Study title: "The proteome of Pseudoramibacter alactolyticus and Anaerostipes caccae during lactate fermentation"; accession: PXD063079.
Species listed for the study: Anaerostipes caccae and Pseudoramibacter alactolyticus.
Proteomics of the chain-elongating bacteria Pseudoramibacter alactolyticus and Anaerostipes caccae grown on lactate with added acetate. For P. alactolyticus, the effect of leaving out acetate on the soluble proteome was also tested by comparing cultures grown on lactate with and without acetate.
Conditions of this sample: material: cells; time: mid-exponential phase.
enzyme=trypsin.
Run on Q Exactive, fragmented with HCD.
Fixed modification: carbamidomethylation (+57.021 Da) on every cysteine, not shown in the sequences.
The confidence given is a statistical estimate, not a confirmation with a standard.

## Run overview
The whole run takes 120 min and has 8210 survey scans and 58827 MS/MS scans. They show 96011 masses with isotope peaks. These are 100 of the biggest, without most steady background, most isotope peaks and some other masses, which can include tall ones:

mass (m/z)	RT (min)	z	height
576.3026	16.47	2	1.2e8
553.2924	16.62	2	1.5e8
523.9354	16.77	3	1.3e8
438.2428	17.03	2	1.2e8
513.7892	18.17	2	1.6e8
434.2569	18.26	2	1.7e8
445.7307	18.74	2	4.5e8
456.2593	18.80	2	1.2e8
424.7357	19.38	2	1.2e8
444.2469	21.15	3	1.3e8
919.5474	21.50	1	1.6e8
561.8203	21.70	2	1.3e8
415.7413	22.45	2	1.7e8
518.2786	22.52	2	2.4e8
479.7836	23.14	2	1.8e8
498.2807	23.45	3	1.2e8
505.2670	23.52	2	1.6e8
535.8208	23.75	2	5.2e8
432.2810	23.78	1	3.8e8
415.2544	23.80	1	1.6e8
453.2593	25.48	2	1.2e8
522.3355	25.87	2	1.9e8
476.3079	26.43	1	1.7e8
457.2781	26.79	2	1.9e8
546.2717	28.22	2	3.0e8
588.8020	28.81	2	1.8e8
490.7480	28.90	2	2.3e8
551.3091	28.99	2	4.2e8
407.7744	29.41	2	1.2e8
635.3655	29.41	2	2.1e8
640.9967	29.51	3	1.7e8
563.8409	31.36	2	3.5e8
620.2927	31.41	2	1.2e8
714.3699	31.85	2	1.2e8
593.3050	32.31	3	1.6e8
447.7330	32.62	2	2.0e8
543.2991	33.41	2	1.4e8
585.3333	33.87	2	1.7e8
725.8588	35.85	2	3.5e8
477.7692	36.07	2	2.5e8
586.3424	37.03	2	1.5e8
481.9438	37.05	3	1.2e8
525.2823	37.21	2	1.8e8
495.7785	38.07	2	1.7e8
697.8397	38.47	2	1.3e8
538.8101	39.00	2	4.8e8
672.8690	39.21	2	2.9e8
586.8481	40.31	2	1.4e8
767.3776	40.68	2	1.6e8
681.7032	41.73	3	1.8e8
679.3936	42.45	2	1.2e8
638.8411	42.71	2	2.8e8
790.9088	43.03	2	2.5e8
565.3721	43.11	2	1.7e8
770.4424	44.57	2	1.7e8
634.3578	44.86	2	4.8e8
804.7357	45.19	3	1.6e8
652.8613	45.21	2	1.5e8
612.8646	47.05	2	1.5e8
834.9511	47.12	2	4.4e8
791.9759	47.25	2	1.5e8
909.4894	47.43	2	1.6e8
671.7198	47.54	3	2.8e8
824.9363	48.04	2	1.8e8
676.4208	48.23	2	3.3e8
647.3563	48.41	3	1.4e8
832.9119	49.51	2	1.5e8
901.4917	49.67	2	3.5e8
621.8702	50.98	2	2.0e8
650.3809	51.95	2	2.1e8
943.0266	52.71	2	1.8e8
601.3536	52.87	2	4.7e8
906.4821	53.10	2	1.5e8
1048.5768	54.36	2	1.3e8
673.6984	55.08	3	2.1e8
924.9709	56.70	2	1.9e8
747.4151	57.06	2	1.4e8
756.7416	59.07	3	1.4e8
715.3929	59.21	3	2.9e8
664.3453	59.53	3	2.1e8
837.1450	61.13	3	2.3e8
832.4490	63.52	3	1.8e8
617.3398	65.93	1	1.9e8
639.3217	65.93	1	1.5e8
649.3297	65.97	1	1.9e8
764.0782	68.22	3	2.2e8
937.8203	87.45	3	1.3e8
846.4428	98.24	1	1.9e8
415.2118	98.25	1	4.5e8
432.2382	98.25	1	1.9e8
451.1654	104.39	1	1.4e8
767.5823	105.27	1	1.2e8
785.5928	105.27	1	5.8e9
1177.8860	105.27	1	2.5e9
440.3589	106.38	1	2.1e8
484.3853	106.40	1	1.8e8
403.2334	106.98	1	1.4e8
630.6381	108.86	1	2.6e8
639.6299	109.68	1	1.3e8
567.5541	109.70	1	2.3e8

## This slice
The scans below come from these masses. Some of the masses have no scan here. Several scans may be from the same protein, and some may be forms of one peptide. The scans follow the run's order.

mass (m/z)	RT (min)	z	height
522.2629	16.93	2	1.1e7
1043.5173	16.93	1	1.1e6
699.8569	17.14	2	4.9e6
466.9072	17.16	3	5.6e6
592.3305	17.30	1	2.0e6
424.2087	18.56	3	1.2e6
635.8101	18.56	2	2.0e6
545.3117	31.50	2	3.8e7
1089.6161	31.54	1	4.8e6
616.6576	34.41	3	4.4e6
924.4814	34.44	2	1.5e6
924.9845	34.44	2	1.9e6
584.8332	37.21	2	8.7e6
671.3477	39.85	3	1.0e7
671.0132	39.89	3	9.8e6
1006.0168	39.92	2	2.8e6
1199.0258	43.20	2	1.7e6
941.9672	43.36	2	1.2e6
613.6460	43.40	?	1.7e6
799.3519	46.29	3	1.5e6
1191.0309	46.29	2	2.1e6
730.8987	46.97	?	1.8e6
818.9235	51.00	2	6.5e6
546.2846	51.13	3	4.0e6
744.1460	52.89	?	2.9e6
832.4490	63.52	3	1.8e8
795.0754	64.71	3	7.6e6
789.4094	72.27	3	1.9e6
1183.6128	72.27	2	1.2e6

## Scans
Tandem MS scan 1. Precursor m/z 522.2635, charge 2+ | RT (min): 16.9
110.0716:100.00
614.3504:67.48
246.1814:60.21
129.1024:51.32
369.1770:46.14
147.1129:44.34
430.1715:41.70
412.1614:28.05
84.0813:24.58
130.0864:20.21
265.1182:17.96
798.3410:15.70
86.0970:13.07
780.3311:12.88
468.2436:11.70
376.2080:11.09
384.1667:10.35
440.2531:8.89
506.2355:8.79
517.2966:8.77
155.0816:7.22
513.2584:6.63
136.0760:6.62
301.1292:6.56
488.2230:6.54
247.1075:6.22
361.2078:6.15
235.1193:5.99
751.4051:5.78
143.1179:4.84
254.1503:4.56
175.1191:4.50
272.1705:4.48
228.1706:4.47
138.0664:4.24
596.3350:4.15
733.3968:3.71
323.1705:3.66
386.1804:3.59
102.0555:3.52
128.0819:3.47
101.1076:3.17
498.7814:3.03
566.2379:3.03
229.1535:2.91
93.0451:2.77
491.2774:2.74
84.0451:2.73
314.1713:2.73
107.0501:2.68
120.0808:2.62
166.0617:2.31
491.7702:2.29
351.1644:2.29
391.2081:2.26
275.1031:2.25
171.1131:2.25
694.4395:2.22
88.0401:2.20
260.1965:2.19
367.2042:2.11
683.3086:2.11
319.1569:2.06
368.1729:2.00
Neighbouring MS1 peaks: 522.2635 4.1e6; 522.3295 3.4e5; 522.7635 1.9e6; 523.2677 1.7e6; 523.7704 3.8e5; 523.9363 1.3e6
Identified fragments: 147.11: y1, 246.18: y2, 361.21: y3, 517.30: y5, 614.35: y6, 751.41: y7, 376.21: y7^2+, 430.17: b3, 683.31: b6, 798.34: b7, 129.10: y1-H2O, 130.09: y1-NH3, 228.17: y2-H2O, 229.15: y2-NH3, 596.34: y6-H2O, 733.40: y7-H2O, 367.20: y7-H2O^2+, 275.10: b2-H2O, 412.16: b3-H2O, 566.24: b5-H2O, 780.33: b7-H2O, 102.06: a1, 265.12: a2, 513.26: prec-H2O^2+, 155.08: int. PG, 235.12: int. HP, 254.15: int. PGV, 301.13: int. YH, 314.17: int. VDV, 369.18: int. PGVD, 391.21: int. HPGV, 468.24: int. PGVDV, 84.05: imm. E-H2O, 84.08: imm. K-NH3, 88.04: imm. D, 101.11: imm. K, 110.07: imm. H, 136.08: imm. Y
Interpretation: EYHPGVDVK 0.99
From: 4Fe-4S binding domain protein (ANACAC_03651, B0MJ46, Anaerostipes caccae)

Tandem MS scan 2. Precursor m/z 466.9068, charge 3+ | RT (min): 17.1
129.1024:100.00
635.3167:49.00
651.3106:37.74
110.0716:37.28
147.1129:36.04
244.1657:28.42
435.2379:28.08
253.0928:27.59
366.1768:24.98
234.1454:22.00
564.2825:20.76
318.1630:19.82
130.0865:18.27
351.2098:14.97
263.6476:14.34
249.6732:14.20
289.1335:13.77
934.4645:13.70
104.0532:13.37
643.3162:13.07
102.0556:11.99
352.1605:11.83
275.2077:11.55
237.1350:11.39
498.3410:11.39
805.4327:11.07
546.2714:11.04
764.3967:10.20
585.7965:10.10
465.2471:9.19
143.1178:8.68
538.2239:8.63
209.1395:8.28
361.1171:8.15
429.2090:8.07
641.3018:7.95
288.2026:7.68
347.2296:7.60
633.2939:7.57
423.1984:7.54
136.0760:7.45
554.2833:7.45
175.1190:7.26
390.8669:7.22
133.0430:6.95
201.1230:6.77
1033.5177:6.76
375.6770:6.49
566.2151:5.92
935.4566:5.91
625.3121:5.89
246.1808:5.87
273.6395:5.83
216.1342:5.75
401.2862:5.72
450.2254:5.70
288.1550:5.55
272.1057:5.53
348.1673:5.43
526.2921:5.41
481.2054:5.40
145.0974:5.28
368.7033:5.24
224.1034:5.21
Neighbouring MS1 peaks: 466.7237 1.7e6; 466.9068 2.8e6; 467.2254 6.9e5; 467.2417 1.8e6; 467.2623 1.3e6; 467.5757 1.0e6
Identified fragments: 147.11: y1, 275.21: y2, 435.24: y3, 564.28: y4, 635.32: y5, 318.16: y5^2+, 805.43: y7, 934.46: y8, 585.80: y10^2+, 390.87: y10^3+, 643.32: y11^2+, 429.21: y11^3+, 366.18: b3, 465.25: b4, 651.31: b6, 764.40: b7, 129.10: y1-H2O, 130.09: y1-NH3, 546.27: y4-H2O, 273.64: y4-H2O^2+, 348.17: b3-H2O, 633.29: b6-H2O, 201.12: a2, 209.14: int. HV-CO, 237.14: int. HV, 253.09: int. DH, 289.13: int. CK, 352.16: int. DHV, 361.12: int. AEC, 423.20: int. HVEG, 481.21: int. DHVE, 102.06: imm. E, 110.07: imm. H, 133.04: imm. C(cam)
Interpretation: IDHVEGLAECKK 0.99
From: 4Fe-4S binding domain protein (ANACAC_03651, B0MJ46, Anaerostipes caccae)

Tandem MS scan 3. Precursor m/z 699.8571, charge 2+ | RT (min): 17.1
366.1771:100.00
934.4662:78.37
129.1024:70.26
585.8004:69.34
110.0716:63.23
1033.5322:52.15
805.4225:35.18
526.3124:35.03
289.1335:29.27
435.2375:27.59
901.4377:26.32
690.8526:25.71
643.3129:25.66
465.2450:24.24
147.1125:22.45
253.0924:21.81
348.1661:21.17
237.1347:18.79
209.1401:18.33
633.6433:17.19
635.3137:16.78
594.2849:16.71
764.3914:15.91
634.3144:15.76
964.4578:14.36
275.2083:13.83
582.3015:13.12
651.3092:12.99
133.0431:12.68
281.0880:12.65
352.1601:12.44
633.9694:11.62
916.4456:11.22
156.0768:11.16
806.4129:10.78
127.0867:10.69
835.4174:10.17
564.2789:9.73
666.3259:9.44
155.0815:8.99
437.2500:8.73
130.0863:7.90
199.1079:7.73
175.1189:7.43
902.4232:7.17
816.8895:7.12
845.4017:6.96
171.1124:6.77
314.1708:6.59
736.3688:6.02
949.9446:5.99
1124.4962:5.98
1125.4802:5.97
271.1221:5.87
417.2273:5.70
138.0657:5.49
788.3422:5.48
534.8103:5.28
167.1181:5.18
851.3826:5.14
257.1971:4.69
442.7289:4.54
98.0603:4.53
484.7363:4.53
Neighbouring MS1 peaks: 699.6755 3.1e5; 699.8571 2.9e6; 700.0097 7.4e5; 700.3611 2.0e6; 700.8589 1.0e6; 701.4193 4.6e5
Same neutral mass as scan 2, in a different charge state and at about the same time. Recurring here: that scan's y2, y3, y4, y5, y7, y8, y10^2+ and y11^2+.
Identified fragments: 147.11: y1, 275.21: y2, 435.24: y3, 564.28: y4, 635.31: y5, 805.42: y7, 934.47: y8, 1033.53: y9, 585.80: y10^2+, 643.31: y11^2+, 366.18: b3, 465.25: b4, 594.28: b5, 651.31: b6, 764.39: b7, 1124.50: b10, 129.10: y1-H2O, 130.09: y1-NH3, 257.20: y2-H2O, 417.23: y3-H2O, 916.45: y8-H2O, 634.31: y11-H2O^2+, 348.17: b3-H2O, 437.25: a4, 690.85: prec-H2O^2+, 171.11: int. GL, 209.14: int. HV-CO, 237.13: int. HV, 253.09: int. DH, 289.13: int. CK, 314.17: int. LAE, 352.16: int. DHV, 110.07: imm. H, 133.04: imm. C(cam)
Interpretation: IDHVEGLAECKK 0.99
From: 4Fe-4S binding domain protein (ANACAC_03651, B0MJ46, Anaerostipes caccae)

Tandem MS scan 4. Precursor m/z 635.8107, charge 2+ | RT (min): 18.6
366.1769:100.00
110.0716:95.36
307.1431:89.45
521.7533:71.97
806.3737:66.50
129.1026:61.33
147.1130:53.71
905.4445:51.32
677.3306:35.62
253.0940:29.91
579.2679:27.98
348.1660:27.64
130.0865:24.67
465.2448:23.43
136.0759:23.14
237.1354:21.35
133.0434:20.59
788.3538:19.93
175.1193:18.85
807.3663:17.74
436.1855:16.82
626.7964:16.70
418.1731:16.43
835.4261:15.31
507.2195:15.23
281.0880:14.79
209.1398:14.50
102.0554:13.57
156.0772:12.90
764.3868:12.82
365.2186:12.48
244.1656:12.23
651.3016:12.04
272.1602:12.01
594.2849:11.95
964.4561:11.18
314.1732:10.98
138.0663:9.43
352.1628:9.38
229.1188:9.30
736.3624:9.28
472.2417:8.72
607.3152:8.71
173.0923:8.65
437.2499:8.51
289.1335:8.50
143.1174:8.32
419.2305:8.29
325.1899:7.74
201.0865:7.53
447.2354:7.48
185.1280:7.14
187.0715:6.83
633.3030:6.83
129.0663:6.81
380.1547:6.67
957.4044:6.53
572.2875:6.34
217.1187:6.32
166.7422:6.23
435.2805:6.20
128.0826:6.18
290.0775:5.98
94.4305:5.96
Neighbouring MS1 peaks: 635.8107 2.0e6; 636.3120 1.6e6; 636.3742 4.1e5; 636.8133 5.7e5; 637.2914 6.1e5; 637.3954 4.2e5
Compared with scan 2, the neutral mass is about 128.09 Da lighter. Recurring here: scan 2's b3, b4, b6, b7 and y1. Moved by the same mass: that scan's y3 to 307.14 (y2 here), y4 to 436.19 (y3 here), y5 to 507.22 (y4 here), y7 to 677.33 (y6 here), y8 to 806.37 (y7 here).
Identified fragments: 147.11: y1, 307.14: y2, 436.19: y3, 507.22: y4, 677.33: y6, 806.37: y7, 905.44: y8, 521.75: y9^2+, 579.27: y10^2+, 229.12: b2, 366.18: b3, 465.24: b4, 594.28: b5, 651.30: b6, 764.39: b7, 835.43: b8, 964.46: b9, 129.10: y1-H2O, 130.09: y1-NH3, 289.13: y2-H2O, 418.17: y3-H2O, 788.35: y7-H2O, 348.17: b3-H2O, 447.24: b4-H2O, 633.30: b6-H2O, 437.25: a4, 626.80: prec-H2O^2+, 173.09: int. AE-CO, 185.13: int. LA, 187.07: int. EG, 201.09: int. AE, 209.14: int. HV-CO, 237.14: int. HV, 253.09: int. DH, 290.08: int. EC, 314.17: int. LAE, 352.16: int. DHV, 102.06: imm. E, 110.07: imm. H, 133.04: imm. C(cam)
Interpretation: IDHVEGLAECK 0.99
From: 4Fe-4S binding domain protein (ANACAC_03651, B0MJ46, Anaerostipes caccae)

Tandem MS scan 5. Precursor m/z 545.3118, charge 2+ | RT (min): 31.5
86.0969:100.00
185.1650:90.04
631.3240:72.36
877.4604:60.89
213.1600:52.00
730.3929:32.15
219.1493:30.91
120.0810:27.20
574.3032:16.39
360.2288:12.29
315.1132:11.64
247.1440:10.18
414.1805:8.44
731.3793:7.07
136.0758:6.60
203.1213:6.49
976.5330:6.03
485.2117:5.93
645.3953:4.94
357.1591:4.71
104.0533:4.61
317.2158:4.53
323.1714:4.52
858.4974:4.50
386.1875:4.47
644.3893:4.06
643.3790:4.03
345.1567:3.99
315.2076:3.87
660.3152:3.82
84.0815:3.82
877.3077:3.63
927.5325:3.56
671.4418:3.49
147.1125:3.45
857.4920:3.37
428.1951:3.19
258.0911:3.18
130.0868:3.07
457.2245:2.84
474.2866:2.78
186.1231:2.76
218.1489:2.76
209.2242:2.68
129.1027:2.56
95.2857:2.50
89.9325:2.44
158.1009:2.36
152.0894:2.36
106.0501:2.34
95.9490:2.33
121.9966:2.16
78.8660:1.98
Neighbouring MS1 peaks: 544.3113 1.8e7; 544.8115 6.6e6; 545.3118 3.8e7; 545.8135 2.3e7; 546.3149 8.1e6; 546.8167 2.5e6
Identified fragments: 147.11: y1, 218.15: y2, 317.22: y3, 574.30: y5, 631.32: y6, 730.39: y7, 877.46: y8, 976.53: y9, 213.16: b2, 360.23: b3, 129.10: y1-H2O, 130.09: y1-NH3, 185.17: a2, 219.15: int. VF-CO, 247.14: int. VF, 258.09: int. PC, 315.11: int. GPC, 357.16: int. PCV, 414.18: int. VGPC, 428.20: int. PCVA, 84.08: imm. K-NH3, 86.10: imm. L/I, 120.08: imm. F
Interpretation: IVFVGPCVAK 0.99
From: 4Fe-4S binding domain protein (ANACAC_03651, B0MJ46, Anaerostipes caccae)

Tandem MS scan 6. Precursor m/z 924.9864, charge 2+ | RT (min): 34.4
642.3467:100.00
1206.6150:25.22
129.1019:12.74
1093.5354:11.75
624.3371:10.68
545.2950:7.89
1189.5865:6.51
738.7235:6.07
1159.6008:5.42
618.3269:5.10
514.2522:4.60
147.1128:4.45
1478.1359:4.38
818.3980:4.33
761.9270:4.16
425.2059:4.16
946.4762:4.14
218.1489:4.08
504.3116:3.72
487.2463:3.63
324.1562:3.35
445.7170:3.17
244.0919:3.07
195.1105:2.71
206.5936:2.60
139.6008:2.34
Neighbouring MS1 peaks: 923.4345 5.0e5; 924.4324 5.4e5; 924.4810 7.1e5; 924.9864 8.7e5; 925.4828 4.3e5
Identified fragments: 147.11: y1, 218.15: y2, 545.30: y5, 642.35: y6, 1159.60: y10, 618.33: b5, 818.40: b7, 946.48: b8, 1093.54: b9, 1206.62: b10, 129.10: y1-H2O, 624.34: y6-H2O, 1189.59: b10-NH3, 244.09: int. NE, 324.16: int. PPE, 425.21: int. PPET
Interpretation: KFVNEAEQFIPPETAK at M+1 0.99
From: 4Fe-4S binding domain protein (ANACAC_03651, B0MJ46, Anaerostipes caccae)

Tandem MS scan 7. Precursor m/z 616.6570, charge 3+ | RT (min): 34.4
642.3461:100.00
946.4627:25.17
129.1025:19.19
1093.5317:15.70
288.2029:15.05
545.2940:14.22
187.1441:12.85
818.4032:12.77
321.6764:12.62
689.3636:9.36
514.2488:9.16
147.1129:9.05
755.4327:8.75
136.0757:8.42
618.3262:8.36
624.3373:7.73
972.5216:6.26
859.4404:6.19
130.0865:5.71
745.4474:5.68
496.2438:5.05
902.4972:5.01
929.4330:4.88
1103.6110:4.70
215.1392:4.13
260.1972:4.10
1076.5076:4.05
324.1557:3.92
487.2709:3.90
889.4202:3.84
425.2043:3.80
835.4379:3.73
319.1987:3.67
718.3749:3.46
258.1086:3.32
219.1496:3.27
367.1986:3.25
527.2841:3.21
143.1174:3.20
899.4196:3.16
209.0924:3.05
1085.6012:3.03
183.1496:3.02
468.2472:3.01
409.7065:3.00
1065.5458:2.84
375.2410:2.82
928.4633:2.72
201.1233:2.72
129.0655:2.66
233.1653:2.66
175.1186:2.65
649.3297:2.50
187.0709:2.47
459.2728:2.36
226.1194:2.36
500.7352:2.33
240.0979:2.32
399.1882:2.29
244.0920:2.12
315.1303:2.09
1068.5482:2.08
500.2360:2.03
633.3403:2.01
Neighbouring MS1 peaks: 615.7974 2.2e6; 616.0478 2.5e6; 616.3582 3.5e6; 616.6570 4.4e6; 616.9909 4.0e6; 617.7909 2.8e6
Identified fragments: 147.11: y1, 319.20: y3, 545.29: y5, 642.35: y6, 321.68: y6^2+, 755.43: y7, 902.50: y8, 375.24: b3, 618.33: b5, 689.36: b6, 818.40: b7, 409.71: b7^2+, 946.46: b8, 1093.53: b9, 129.10: y1-H2O, 130.09: y1-NH3, 201.12: y2-NH3, 527.28: y5-H2O, 624.34: y6-H2O, 928.46: b8-H2O, 929.43: b8-NH3, 1076.51: b9-NH3, 240.10: int. EQ-H2O, 244.09: int. NE, 258.11: int. EQ, 315.13: int. NEA, 324.16: int. PPE, 399.19: int. PETA, 425.20: int. PPET, 496.24: int. PPETA
Interpretation: KFVNEAEQFIPPETAK 0.99
From: 4Fe-4S binding domain protein (ANACAC_03651, B0MJ46, Anaerostipes caccae)

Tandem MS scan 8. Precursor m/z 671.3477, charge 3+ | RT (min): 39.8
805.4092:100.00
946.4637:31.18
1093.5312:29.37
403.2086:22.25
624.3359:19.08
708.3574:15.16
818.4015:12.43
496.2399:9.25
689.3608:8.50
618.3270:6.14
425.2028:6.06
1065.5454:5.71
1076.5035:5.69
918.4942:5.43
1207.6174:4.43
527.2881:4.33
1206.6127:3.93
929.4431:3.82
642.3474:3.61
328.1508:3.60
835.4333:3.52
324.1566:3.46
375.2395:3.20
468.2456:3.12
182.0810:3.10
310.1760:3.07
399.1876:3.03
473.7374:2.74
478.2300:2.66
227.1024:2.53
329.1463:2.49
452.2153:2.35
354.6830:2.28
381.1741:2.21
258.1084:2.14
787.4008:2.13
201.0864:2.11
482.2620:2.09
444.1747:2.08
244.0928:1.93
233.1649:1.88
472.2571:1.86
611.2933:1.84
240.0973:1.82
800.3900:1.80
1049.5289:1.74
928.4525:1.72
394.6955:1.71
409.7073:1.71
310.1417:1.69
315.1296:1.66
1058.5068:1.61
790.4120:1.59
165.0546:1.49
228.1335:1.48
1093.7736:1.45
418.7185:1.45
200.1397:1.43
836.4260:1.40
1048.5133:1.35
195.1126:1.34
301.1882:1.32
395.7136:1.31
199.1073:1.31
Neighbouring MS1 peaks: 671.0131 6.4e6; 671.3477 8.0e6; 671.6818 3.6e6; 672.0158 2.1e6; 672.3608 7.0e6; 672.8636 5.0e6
Identified fragments: 182.08: y1, 310.18: y2, 482.26: y4, 708.36: y6, 354.68: y6^2+, 805.41: y7, 403.21: y7^2+, 918.49: y8, 375.24: b3, 618.33: b5, 689.36: b6, 818.40: b7, 409.71: b7^2+, 946.46: b8, 473.74: b8^2+, 1093.53: b9, 1206.61: b10, 787.40: y7-H2O, 394.70: y7-NH3^2+, 472.26: b4-NH3, 800.39: b7-H2O, 928.45: b8-H2O, 929.44: b8-NH3, 1076.50: b9-NH3, 790.41: a7, 195.11: int. PP, 199.11: int. PE-CO, 200.14: int. AK, 201.09: int. EA, 227.10: int. PE, 240.10: int. EQ-H2O, 244.09: int. NE, 258.11: int. EQ, 301.19: int. TAK, 310.14: int. PET-H2O, 315.13: int. NEA, 324.16: int. PPE, 328.15: int. PET, 329.15: int. AEQ, 399.19: int. PETA, 425.20: int. PPET, 444.17: int. NEAE, 496.24: int. PPETA, 624.34: int. PPETAK, 1207.62: b10 iso1
Interpretation: KFVNEAEQFIPPETAKY at M+1 0.99
From: 4Fe-4S binding domain protein (ANACAC_03651, B0MJ46, Anaerostipes caccae)

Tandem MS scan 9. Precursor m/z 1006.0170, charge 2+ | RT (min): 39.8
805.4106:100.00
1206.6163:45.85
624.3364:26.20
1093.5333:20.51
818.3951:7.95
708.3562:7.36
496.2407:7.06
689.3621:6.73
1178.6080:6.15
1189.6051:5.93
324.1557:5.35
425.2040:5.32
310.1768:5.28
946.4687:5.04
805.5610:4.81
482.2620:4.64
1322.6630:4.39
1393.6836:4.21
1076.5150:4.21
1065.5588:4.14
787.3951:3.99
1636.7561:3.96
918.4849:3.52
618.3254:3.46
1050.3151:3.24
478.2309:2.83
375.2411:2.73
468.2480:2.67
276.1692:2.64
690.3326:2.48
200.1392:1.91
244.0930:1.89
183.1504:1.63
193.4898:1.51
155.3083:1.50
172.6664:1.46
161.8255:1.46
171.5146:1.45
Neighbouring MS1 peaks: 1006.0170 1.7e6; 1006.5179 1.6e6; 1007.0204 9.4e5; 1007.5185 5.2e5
Compared with scan 7, the neutral mass is about 163.07 Da heavier. Recurring here: scan 7's b3, b5, b6, b7, b8 and b9. Shifted by that mass: that scan's y1 to 310.18 (y2 here), y3 to 482.26 (y4 here), y5 to 708.36 (y6 here), y6 to 805.41 (y7 here), y7 to 918.48 (y8 here).
Identified fragments: 310.18: y2, 482.26: y4, 708.36: y6, 805.41: y7, 918.48: y8, 1065.56: y9, 1322.66: y11, 276.17: b2, 375.24: b3, 618.33: b5, 689.36: b6, 818.40: b7, 946.47: b8, 1093.53: b9, 1206.62: b10, 787.40: y7-H2O, 1076.52: b9-NH3, 200.14: int. AK, 244.09: int. NE, 324.16: int. PPE, 425.20: int. PPET, 496.24: int. PPETA, 624.34: int. PPETAK
Interpretation: KFVNEAEQFIPPETAKY 0.99
From: 4Fe-4S binding domain protein (ANACAC_03651, B0MJ46, Anaerostipes caccae)

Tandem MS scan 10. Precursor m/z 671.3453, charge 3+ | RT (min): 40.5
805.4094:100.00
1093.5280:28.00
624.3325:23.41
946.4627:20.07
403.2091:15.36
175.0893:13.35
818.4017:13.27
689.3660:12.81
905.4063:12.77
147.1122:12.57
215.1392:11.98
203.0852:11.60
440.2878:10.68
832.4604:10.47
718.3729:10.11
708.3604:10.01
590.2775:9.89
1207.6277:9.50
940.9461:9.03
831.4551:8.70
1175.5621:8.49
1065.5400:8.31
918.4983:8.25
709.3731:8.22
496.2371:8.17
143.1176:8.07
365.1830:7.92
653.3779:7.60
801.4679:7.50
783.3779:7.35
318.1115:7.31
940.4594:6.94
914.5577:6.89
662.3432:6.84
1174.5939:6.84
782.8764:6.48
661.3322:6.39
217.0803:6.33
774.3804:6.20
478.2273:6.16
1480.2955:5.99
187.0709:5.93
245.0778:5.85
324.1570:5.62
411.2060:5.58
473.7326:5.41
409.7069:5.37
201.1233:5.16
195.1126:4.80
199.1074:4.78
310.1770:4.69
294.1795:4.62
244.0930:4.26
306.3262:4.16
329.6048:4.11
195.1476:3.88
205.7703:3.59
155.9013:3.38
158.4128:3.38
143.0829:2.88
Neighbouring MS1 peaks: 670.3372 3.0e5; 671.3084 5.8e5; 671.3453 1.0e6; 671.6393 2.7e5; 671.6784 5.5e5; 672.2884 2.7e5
Identified fragments: 310.18: y2, 708.36: y6, 805.41: y7, 403.21: y7^2+, 918.50: y8, 689.37: b6, 818.40: b7, 409.71: b7^2+, 946.46: b8, 473.73: b8^2+, 1093.53: b9, 1065.54: a9, 324.16: int. PPE, 624.33: int. PPETAK
Interpretation: KFVNEAEQFIPPETAKY at M+1 0.90
From: 4Fe-4S binding domain protein (ANACAC_03651, B0MJ46, Anaerostipes caccae)

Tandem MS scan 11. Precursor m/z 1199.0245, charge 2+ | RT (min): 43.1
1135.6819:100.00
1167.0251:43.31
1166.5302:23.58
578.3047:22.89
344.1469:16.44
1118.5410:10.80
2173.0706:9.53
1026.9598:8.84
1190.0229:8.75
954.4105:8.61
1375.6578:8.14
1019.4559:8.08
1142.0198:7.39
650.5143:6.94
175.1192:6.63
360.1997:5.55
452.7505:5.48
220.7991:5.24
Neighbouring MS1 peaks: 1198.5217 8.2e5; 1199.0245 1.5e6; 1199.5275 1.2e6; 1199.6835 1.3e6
Identified fragments: 175.12: y1, 360.20: y4, 578.30: y6, 954.41: y9, 1026.96: y18^2+, 344.15: b3, 1019.46: y10-CH4SO, 1375.66: y13-CH4SO, 1166.53: prec-CH4SO^2+, 1167.03: prec-CH4SO^2+ iso1
Interpretation: DIDFSTYDKEVEM(ox)NDAFGAGR at M+1 0.90
From: 4Fe-4S binding domain protein (ANACAC_03651, B0MJ46, Anaerostipes caccae)

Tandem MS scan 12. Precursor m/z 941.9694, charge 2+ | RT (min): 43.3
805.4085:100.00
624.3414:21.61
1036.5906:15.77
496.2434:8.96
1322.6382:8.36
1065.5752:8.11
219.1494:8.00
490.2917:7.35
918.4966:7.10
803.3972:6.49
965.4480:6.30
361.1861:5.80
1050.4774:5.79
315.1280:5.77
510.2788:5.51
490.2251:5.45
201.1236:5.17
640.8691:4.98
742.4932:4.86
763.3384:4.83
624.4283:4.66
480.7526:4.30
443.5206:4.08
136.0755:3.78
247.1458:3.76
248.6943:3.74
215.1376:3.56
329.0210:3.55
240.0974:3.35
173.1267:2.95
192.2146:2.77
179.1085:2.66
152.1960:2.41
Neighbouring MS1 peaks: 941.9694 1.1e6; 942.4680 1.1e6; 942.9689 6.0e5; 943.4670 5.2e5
Compared with scan 9, the neutral mass is about 128.10 Da lighter. Recurring here: that scan's y7, y8, y9 and y11. Moved by the same mass: that scan's b3 to 247.15 (b2 here), b5 to 490.23 (b4 here), b9 to 965.45 (b8 here).
Identified fragments: 805.41: y7, 918.50: y8, 1065.58: y9, 1322.64: y11, 247.15: b2, 361.19: b3, 490.23: b4, 965.45: b8, 219.15: a2, 315.13: int. NEA, 496.24: int. PPETA, 136.08: imm. Y
Interpretation: FVNEAEQFIPPETAKY 0.90
From: 4Fe-4S binding domain protein (ANACAC_03651, B0MJ46, Anaerostipes caccae)

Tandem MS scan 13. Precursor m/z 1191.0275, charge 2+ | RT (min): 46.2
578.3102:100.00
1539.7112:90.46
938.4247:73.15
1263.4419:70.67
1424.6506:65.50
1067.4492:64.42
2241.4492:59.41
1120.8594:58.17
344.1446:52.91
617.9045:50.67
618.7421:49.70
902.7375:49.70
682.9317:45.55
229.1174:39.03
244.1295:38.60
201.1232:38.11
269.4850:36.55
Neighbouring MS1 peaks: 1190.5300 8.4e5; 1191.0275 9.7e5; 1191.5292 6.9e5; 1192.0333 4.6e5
Identified fragments: 578.31: y6, 938.42: y9, 1067.45: y10, 229.12: b2, 344.14: b3, 201.12: a2
Interpretation: DIDFSTYDKEVEMNDAFGAGR at M+1 0.90
From: 4Fe-4S binding domain protein (ANACAC_03651, B0MJ46, Anaerostipes caccae)

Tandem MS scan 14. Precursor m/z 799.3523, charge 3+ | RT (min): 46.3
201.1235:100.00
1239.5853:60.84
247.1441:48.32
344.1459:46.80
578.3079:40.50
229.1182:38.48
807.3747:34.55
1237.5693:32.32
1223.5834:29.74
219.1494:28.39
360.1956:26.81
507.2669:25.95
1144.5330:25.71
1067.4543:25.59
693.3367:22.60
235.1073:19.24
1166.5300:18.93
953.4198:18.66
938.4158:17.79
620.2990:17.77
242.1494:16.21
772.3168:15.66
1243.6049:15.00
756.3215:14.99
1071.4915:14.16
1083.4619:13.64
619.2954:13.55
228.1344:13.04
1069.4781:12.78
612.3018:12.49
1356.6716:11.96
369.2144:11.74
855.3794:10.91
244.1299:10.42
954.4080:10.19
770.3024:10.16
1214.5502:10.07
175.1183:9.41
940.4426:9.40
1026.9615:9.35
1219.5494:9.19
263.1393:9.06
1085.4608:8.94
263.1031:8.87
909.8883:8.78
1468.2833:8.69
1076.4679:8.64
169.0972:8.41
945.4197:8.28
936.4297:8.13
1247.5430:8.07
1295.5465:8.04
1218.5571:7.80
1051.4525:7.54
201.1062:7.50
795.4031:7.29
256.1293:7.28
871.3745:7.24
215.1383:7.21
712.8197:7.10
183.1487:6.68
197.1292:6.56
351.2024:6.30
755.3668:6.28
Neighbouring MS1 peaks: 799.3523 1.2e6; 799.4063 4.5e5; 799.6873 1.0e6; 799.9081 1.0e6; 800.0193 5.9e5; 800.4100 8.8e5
Identified fragments: 175.12: y1, 360.20: y4, 507.27: y5, 578.31: y6, 693.34: y7, 807.37: y8, 954.41: y9, 1083.46: y10, 953.42: y17^2+, 1026.96: y18^2+, 229.12: b2, 344.15: b3, 1085.46: b9, 909.89: b15^2+, 1067.45: b9-H2O, 712.82: b12-H2O^2+, 201.12: a2, 235.11: int. FS, 244.13: int. DK, 263.10: int. DF
Interpretation: DIDFSTYDKEVEM(ox)NDAFGAGR 0.99
From: 4Fe-4S binding domain protein (ANACAC_03651, B0MJ46, Anaerostipes caccae)

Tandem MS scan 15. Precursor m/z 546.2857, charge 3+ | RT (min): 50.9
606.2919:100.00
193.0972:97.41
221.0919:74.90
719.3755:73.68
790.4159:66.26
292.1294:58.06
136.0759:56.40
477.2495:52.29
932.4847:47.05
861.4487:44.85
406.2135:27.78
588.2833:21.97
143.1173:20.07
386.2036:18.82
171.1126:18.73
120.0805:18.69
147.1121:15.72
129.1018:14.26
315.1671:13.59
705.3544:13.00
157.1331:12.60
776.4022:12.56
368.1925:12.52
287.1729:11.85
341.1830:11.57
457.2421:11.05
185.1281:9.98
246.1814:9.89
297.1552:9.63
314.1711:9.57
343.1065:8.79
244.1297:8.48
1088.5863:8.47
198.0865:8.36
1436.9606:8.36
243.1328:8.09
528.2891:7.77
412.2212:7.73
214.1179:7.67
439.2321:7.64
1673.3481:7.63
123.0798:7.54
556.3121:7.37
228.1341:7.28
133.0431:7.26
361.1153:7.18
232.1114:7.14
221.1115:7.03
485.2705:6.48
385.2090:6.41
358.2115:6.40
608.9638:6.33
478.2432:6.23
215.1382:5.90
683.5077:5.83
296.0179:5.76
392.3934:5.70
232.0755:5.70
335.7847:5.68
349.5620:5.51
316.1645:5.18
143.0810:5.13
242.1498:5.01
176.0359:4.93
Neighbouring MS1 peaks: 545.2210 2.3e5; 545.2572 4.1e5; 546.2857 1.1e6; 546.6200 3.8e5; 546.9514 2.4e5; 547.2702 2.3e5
Identified fragments: 147.11: y1, 246.18: y2, 406.21: y3, 477.25: y4, 719.38: y6, 790.42: y7, 861.45: y8, 932.48: y9, 1088.59: y11, 221.09: b2, 292.13: b3, 606.29: b7, 705.35: b8, 776.40: b9, 129.10: y1-H2O, 588.28: b7-H2O, 193.10: a2, 143.08: int. AA, 143.12: int. AV-CO, 157.13: int. AI-CO, 171.11: int. AV, 185.13: int. AI, 214.12: int. AAA, 215.14: int. IE-CO, 228.13: int. GVA, 232.08: int. AC, 242.15: int. AVA, 243.13: int. IE, 244.13: int. SGV, 314.17: int. AIE, 315.17: int. VASG, 343.11: int. EAC-H2O, 361.12: int. EAC, 385.21: int. AAIE, 133.04: imm. C(cam), 136.08: imm. Y
Interpretation: GYAVASGVAAAIEACVK 0.99
From: 4Fe-4S binding domain protein (ANACAC_03651, B0MJ46, Anaerostipes caccae)

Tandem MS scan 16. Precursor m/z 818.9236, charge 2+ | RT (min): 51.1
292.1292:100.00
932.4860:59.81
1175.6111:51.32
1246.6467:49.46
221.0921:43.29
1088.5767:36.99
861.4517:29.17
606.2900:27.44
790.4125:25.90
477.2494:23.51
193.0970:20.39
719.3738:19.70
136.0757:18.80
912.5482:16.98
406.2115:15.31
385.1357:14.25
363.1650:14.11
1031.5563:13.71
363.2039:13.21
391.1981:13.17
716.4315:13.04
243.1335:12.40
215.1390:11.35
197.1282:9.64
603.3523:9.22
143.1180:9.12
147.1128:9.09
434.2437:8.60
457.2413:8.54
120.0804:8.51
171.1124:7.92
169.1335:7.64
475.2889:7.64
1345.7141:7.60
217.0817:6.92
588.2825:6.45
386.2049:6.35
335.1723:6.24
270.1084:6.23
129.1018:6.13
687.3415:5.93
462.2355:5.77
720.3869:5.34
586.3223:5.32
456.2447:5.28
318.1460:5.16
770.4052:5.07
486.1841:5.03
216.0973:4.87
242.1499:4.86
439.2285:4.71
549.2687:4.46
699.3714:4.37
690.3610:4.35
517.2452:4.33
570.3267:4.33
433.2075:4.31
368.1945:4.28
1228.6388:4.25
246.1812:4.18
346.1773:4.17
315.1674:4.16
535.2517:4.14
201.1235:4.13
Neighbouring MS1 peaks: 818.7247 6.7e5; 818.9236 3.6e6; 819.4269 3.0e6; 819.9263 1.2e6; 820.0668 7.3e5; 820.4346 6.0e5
Same neutral mass as scan 15, at another charge and at about the same time. Shared peaks include scan 15's y2, y3, y4, y6, y7, y8, y9 and y11.
Identified fragments: 147.11: y1, 246.18: y2, 406.21: y3, 477.25: y4, 719.37: y6, 790.41: y7, 861.45: y8, 932.49: y9, 1088.58: y11, 1175.61: y12, 1246.65: y13, 1345.71: y14, 221.09: b2, 292.13: b3, 391.20: b4, 462.24: b5, 549.27: b6, 606.29: b7, 1031.56: b12, 129.10: y1-H2O, 1228.64: y13-H2O, 588.28: b7-H2O, 687.34: b8-H2O, 193.10: a2, 363.20: a4, 143.12: int. AV-CO, 171.11: int. AV, 215.14: int. IE-CO, 216.10: int. ASG, 242.15: int. AVA, 243.13: int. IE, 315.17: int. VASG, 136.08: imm. Y
Interpretation: GYAVASGVAAAIEACVK 0.99
From: 4Fe-4S binding domain protein (ANACAC_03651, B0MJ46, Anaerostipes caccae)

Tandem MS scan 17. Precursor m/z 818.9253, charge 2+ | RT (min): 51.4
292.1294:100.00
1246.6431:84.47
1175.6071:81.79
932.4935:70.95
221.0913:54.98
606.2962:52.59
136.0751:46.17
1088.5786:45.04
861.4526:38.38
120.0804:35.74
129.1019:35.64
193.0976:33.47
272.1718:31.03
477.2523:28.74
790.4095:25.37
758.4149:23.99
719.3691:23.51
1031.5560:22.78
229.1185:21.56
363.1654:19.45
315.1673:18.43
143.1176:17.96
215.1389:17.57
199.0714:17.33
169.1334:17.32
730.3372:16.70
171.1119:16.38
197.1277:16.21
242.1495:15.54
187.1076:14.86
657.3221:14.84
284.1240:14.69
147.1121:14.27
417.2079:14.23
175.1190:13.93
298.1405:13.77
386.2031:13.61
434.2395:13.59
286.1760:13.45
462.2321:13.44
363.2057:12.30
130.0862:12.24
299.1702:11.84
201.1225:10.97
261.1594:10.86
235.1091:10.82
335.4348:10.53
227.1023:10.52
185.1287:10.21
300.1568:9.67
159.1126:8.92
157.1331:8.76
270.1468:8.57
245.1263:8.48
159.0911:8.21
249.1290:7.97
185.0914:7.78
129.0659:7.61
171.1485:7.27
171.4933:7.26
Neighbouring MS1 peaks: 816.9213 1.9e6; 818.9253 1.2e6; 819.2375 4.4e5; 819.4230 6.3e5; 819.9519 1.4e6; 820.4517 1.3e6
Same neutral mass as scan 15, at another charge. Shared peaks include that scan's b7, y1, y4, y6, y7, y8, y9 and y11.
Identified fragments: 147.11: y1, 477.25: y4, 719.37: y6, 790.41: y7, 861.45: y8, 932.49: y9, 1088.58: y11, 1175.61: y12, 1246.64: y13, 221.09: b2, 292.13: b3, 462.23: b5, 606.30: b7, 1031.56: b12, 129.10: y1-H2O, 130.09: y1-NH3, 193.10: a2, 434.24: a5, 143.12: int. AV-CO, 157.13: int. AI-CO, 171.11: int. AV, 185.13: int. AI, 235.11: int. YA, 242.15: int. AVA, 299.17: int. GVAA, 315.17: int. VASG, 136.08: imm. Y
Interpretation: GYAVASGVAAAIEACVK 0.99
From: 4Fe-4S binding domain protein (ANACAC_03651, B0MJ46, Anaerostipes caccae)

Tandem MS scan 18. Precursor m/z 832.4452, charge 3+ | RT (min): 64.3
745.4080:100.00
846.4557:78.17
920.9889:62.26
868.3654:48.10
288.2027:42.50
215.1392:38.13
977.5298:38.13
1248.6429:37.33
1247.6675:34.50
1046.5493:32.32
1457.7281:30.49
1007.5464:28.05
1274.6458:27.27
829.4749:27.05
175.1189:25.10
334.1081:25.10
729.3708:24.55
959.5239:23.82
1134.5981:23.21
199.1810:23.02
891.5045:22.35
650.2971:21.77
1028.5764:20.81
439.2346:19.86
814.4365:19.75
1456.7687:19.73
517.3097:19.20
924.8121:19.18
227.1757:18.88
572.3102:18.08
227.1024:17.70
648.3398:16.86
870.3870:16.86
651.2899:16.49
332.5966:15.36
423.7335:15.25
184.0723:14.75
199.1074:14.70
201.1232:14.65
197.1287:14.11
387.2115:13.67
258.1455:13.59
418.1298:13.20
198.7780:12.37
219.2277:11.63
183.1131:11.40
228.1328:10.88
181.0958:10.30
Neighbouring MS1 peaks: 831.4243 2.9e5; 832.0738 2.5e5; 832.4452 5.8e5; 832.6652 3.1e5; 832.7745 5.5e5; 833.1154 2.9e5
Identified fragments: 175.12: y1, 517.31: y5, 648.34: y6, 745.41: y7, 846.46: y8, 423.73: y8^2+, 959.52: y9, 1046.55: y10, 439.23: b3, 891.50: b7, 1134.60: b9, 1247.67: b10
Interpretation: KYFPELIDQISNSLTPMVATAR at M+1 0.80; alternatively KYFPELIDQISN(deam)SLTPMVATAR 0.15
A deamidated peptide is hard to tell from a heavier isotope of the unmodified one.
From: 4Fe-4S binding domain protein (ANACAC_03651, B0MJ46, Anaerostipes caccae)

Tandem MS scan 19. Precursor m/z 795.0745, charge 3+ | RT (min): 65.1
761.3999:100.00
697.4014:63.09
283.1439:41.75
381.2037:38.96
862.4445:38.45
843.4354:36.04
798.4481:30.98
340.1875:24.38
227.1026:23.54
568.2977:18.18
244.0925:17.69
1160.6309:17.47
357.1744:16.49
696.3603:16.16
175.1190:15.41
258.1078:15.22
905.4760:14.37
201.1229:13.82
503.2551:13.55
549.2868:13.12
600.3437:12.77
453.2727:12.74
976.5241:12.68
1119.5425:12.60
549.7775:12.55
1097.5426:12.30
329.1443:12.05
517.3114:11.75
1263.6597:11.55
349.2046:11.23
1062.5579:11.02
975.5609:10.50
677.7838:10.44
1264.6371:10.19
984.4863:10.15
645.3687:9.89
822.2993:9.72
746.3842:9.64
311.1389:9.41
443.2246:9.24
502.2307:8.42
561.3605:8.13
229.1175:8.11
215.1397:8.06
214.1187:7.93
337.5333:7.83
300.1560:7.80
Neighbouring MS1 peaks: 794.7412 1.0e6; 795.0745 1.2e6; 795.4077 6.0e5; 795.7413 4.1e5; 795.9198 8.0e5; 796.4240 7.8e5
Identified fragments: 175.12: y1, 517.31: y5, 761.40: y7, 381.20: y7^2+, 862.44: y8, 1062.56: y10, 311.14: b2, 600.34: y6-CH4SO, 697.40: y7-CH4SO, 349.20: y7-CH4SO^2+, 798.45: y8-CH4SO, 283.14: a2, 340.19: int. PEL, 357.17: int. IDQ, 443.22: int. QISN, 453.27: int. PELI, 568.30: int. PELID, 696.36: int. PELIDQ
Interpretation: YFPELIDQISNSLTPM(ox)VATAR at M+1 0.85; alternatively none of these 0.15
From: 4Fe-4S binding domain protein (ANACAC_03651, B0MJ46, Anaerostipes caccae)

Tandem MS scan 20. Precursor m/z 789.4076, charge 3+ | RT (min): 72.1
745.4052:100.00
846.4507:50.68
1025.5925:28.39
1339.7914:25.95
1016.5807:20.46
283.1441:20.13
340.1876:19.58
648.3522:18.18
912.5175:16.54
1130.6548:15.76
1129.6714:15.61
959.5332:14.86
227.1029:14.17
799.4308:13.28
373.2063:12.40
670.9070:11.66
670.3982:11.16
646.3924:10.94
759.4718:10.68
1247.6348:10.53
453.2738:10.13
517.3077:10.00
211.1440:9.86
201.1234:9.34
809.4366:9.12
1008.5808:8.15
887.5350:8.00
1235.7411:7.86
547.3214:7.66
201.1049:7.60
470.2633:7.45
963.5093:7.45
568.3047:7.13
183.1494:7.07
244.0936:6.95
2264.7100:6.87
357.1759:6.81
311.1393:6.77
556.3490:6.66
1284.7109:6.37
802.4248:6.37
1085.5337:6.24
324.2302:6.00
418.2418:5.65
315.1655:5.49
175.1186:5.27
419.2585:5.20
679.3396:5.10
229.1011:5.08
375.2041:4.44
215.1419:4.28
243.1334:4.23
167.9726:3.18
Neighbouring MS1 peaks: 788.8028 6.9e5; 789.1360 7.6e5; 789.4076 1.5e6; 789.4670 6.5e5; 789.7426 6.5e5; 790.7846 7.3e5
Identified fragments: 175.12: y1, 418.24: y4, 517.31: y5, 648.35: y6, 745.41: y7, 373.21: y7^2+, 846.45: y8, 959.53: y9, 1247.63: y12, 311.14: b2, 283.14: a2, 315.17: int. ISN, 340.19: int. PEL, 357.18: int. IDQ, 453.27: int. PELI, 470.26: int. LIDQ
Interpretation: YFPELIDQISNSLTPMVATAR 0.99
From: 4Fe-4S binding domain protein (ANACAC_03651, B0MJ46, Anaerostipes caccae)

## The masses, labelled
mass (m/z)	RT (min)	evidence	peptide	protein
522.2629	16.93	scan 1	EYHPGVDVK	4Fe-4S binding domain protein (B0MJ46)
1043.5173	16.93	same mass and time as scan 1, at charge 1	EYHPGVDVK	4Fe-4S binding domain protein (B0MJ46)
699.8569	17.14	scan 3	IDHVEGLAECKK	4Fe-4S binding domain protein (B0MJ46)
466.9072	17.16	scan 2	IDHVEGLAECKK	4Fe-4S binding domain protein (B0MJ46)
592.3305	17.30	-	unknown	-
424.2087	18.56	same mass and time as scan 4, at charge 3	IDHVEGLAECK	4Fe-4S binding domain protein (B0MJ46)
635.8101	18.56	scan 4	IDHVEGLAECK	4Fe-4S binding domain protein (B0MJ46)
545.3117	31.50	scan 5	IVFVGPCVAK	4Fe-4S binding domain protein (B0MJ46)
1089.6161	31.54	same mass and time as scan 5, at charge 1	IVFVGPCVAK	4Fe-4S binding domain protein (B0MJ46)
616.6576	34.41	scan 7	KFVNEAEQFIPPETAK	4Fe-4S binding domain protein (B0MJ46)
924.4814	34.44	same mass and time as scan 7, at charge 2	KFVNEAEQFIPPETAK	4Fe-4S binding domain protein (B0MJ46)
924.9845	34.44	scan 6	KFVNEAEQFIPPETAK at M+1	4Fe-4S binding domain protein (B0MJ46)
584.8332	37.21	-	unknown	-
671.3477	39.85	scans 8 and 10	KFVNEAEQFIPPETAKY at M+1	4Fe-4S binding domain protein (B0MJ46)
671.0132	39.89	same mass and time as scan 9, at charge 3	KFVNEAEQFIPPETAKY	4Fe-4S binding domain protein (B0MJ46)
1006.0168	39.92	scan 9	KFVNEAEQFIPPETAKY	4Fe-4S binding domain protein (B0MJ46)
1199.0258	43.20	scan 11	DIDFSTYDKEVEM(ox)NDAFGAGR at M+1	4Fe-4S binding domain protein (B0MJ46)
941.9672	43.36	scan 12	FVNEAEQFIPPETAKY	4Fe-4S binding domain protein (B0MJ46)
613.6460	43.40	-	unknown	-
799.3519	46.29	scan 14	DIDFSTYDKEVEM(ox)NDAFGAGR	4Fe-4S binding domain protein (B0MJ46)
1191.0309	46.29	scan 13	DIDFSTYDKEVEMNDAFGAGR at M+1	4Fe-4S binding domain protein (B0MJ46)
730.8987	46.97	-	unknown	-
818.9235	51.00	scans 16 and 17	GYAVASGVAAAIEACVK	4Fe-4S binding domain protein (B0MJ46)
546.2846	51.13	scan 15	GYAVASGVAAAIEACVK	4Fe-4S binding domain protein (B0MJ46)
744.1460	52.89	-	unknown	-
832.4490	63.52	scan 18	KYFPELIDQISNSLTPMVATAR at M+1 (uncertain)	4Fe-4S binding domain protein (B0MJ46)
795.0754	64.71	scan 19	YFPELIDQISNSLTPM(ox)VATAR at M+1	4Fe-4S binding domain protein (B0MJ46)
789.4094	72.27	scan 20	YFPELIDQISNSLTPMVATAR	4Fe-4S binding domain protein (B0MJ46)
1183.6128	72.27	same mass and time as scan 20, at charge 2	YFPELIDQISNSLTPMVATAR	4Fe-4S binding domain protein (B0MJ46)

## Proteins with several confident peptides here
- Scans 1, 2, 3, 4, 5, 6, 7, 8, 9, 10, 11, 12, 13, 14, 15, 16, 17, 18, 19 and 20: 11 peptides of 4Fe-4S binding domain protein (ANACAC_03651, B0MJ46, Anaerostipes caccae). These scans cover residues 307-328, 339-348, 378-436 and 479-495 of its 495 residues.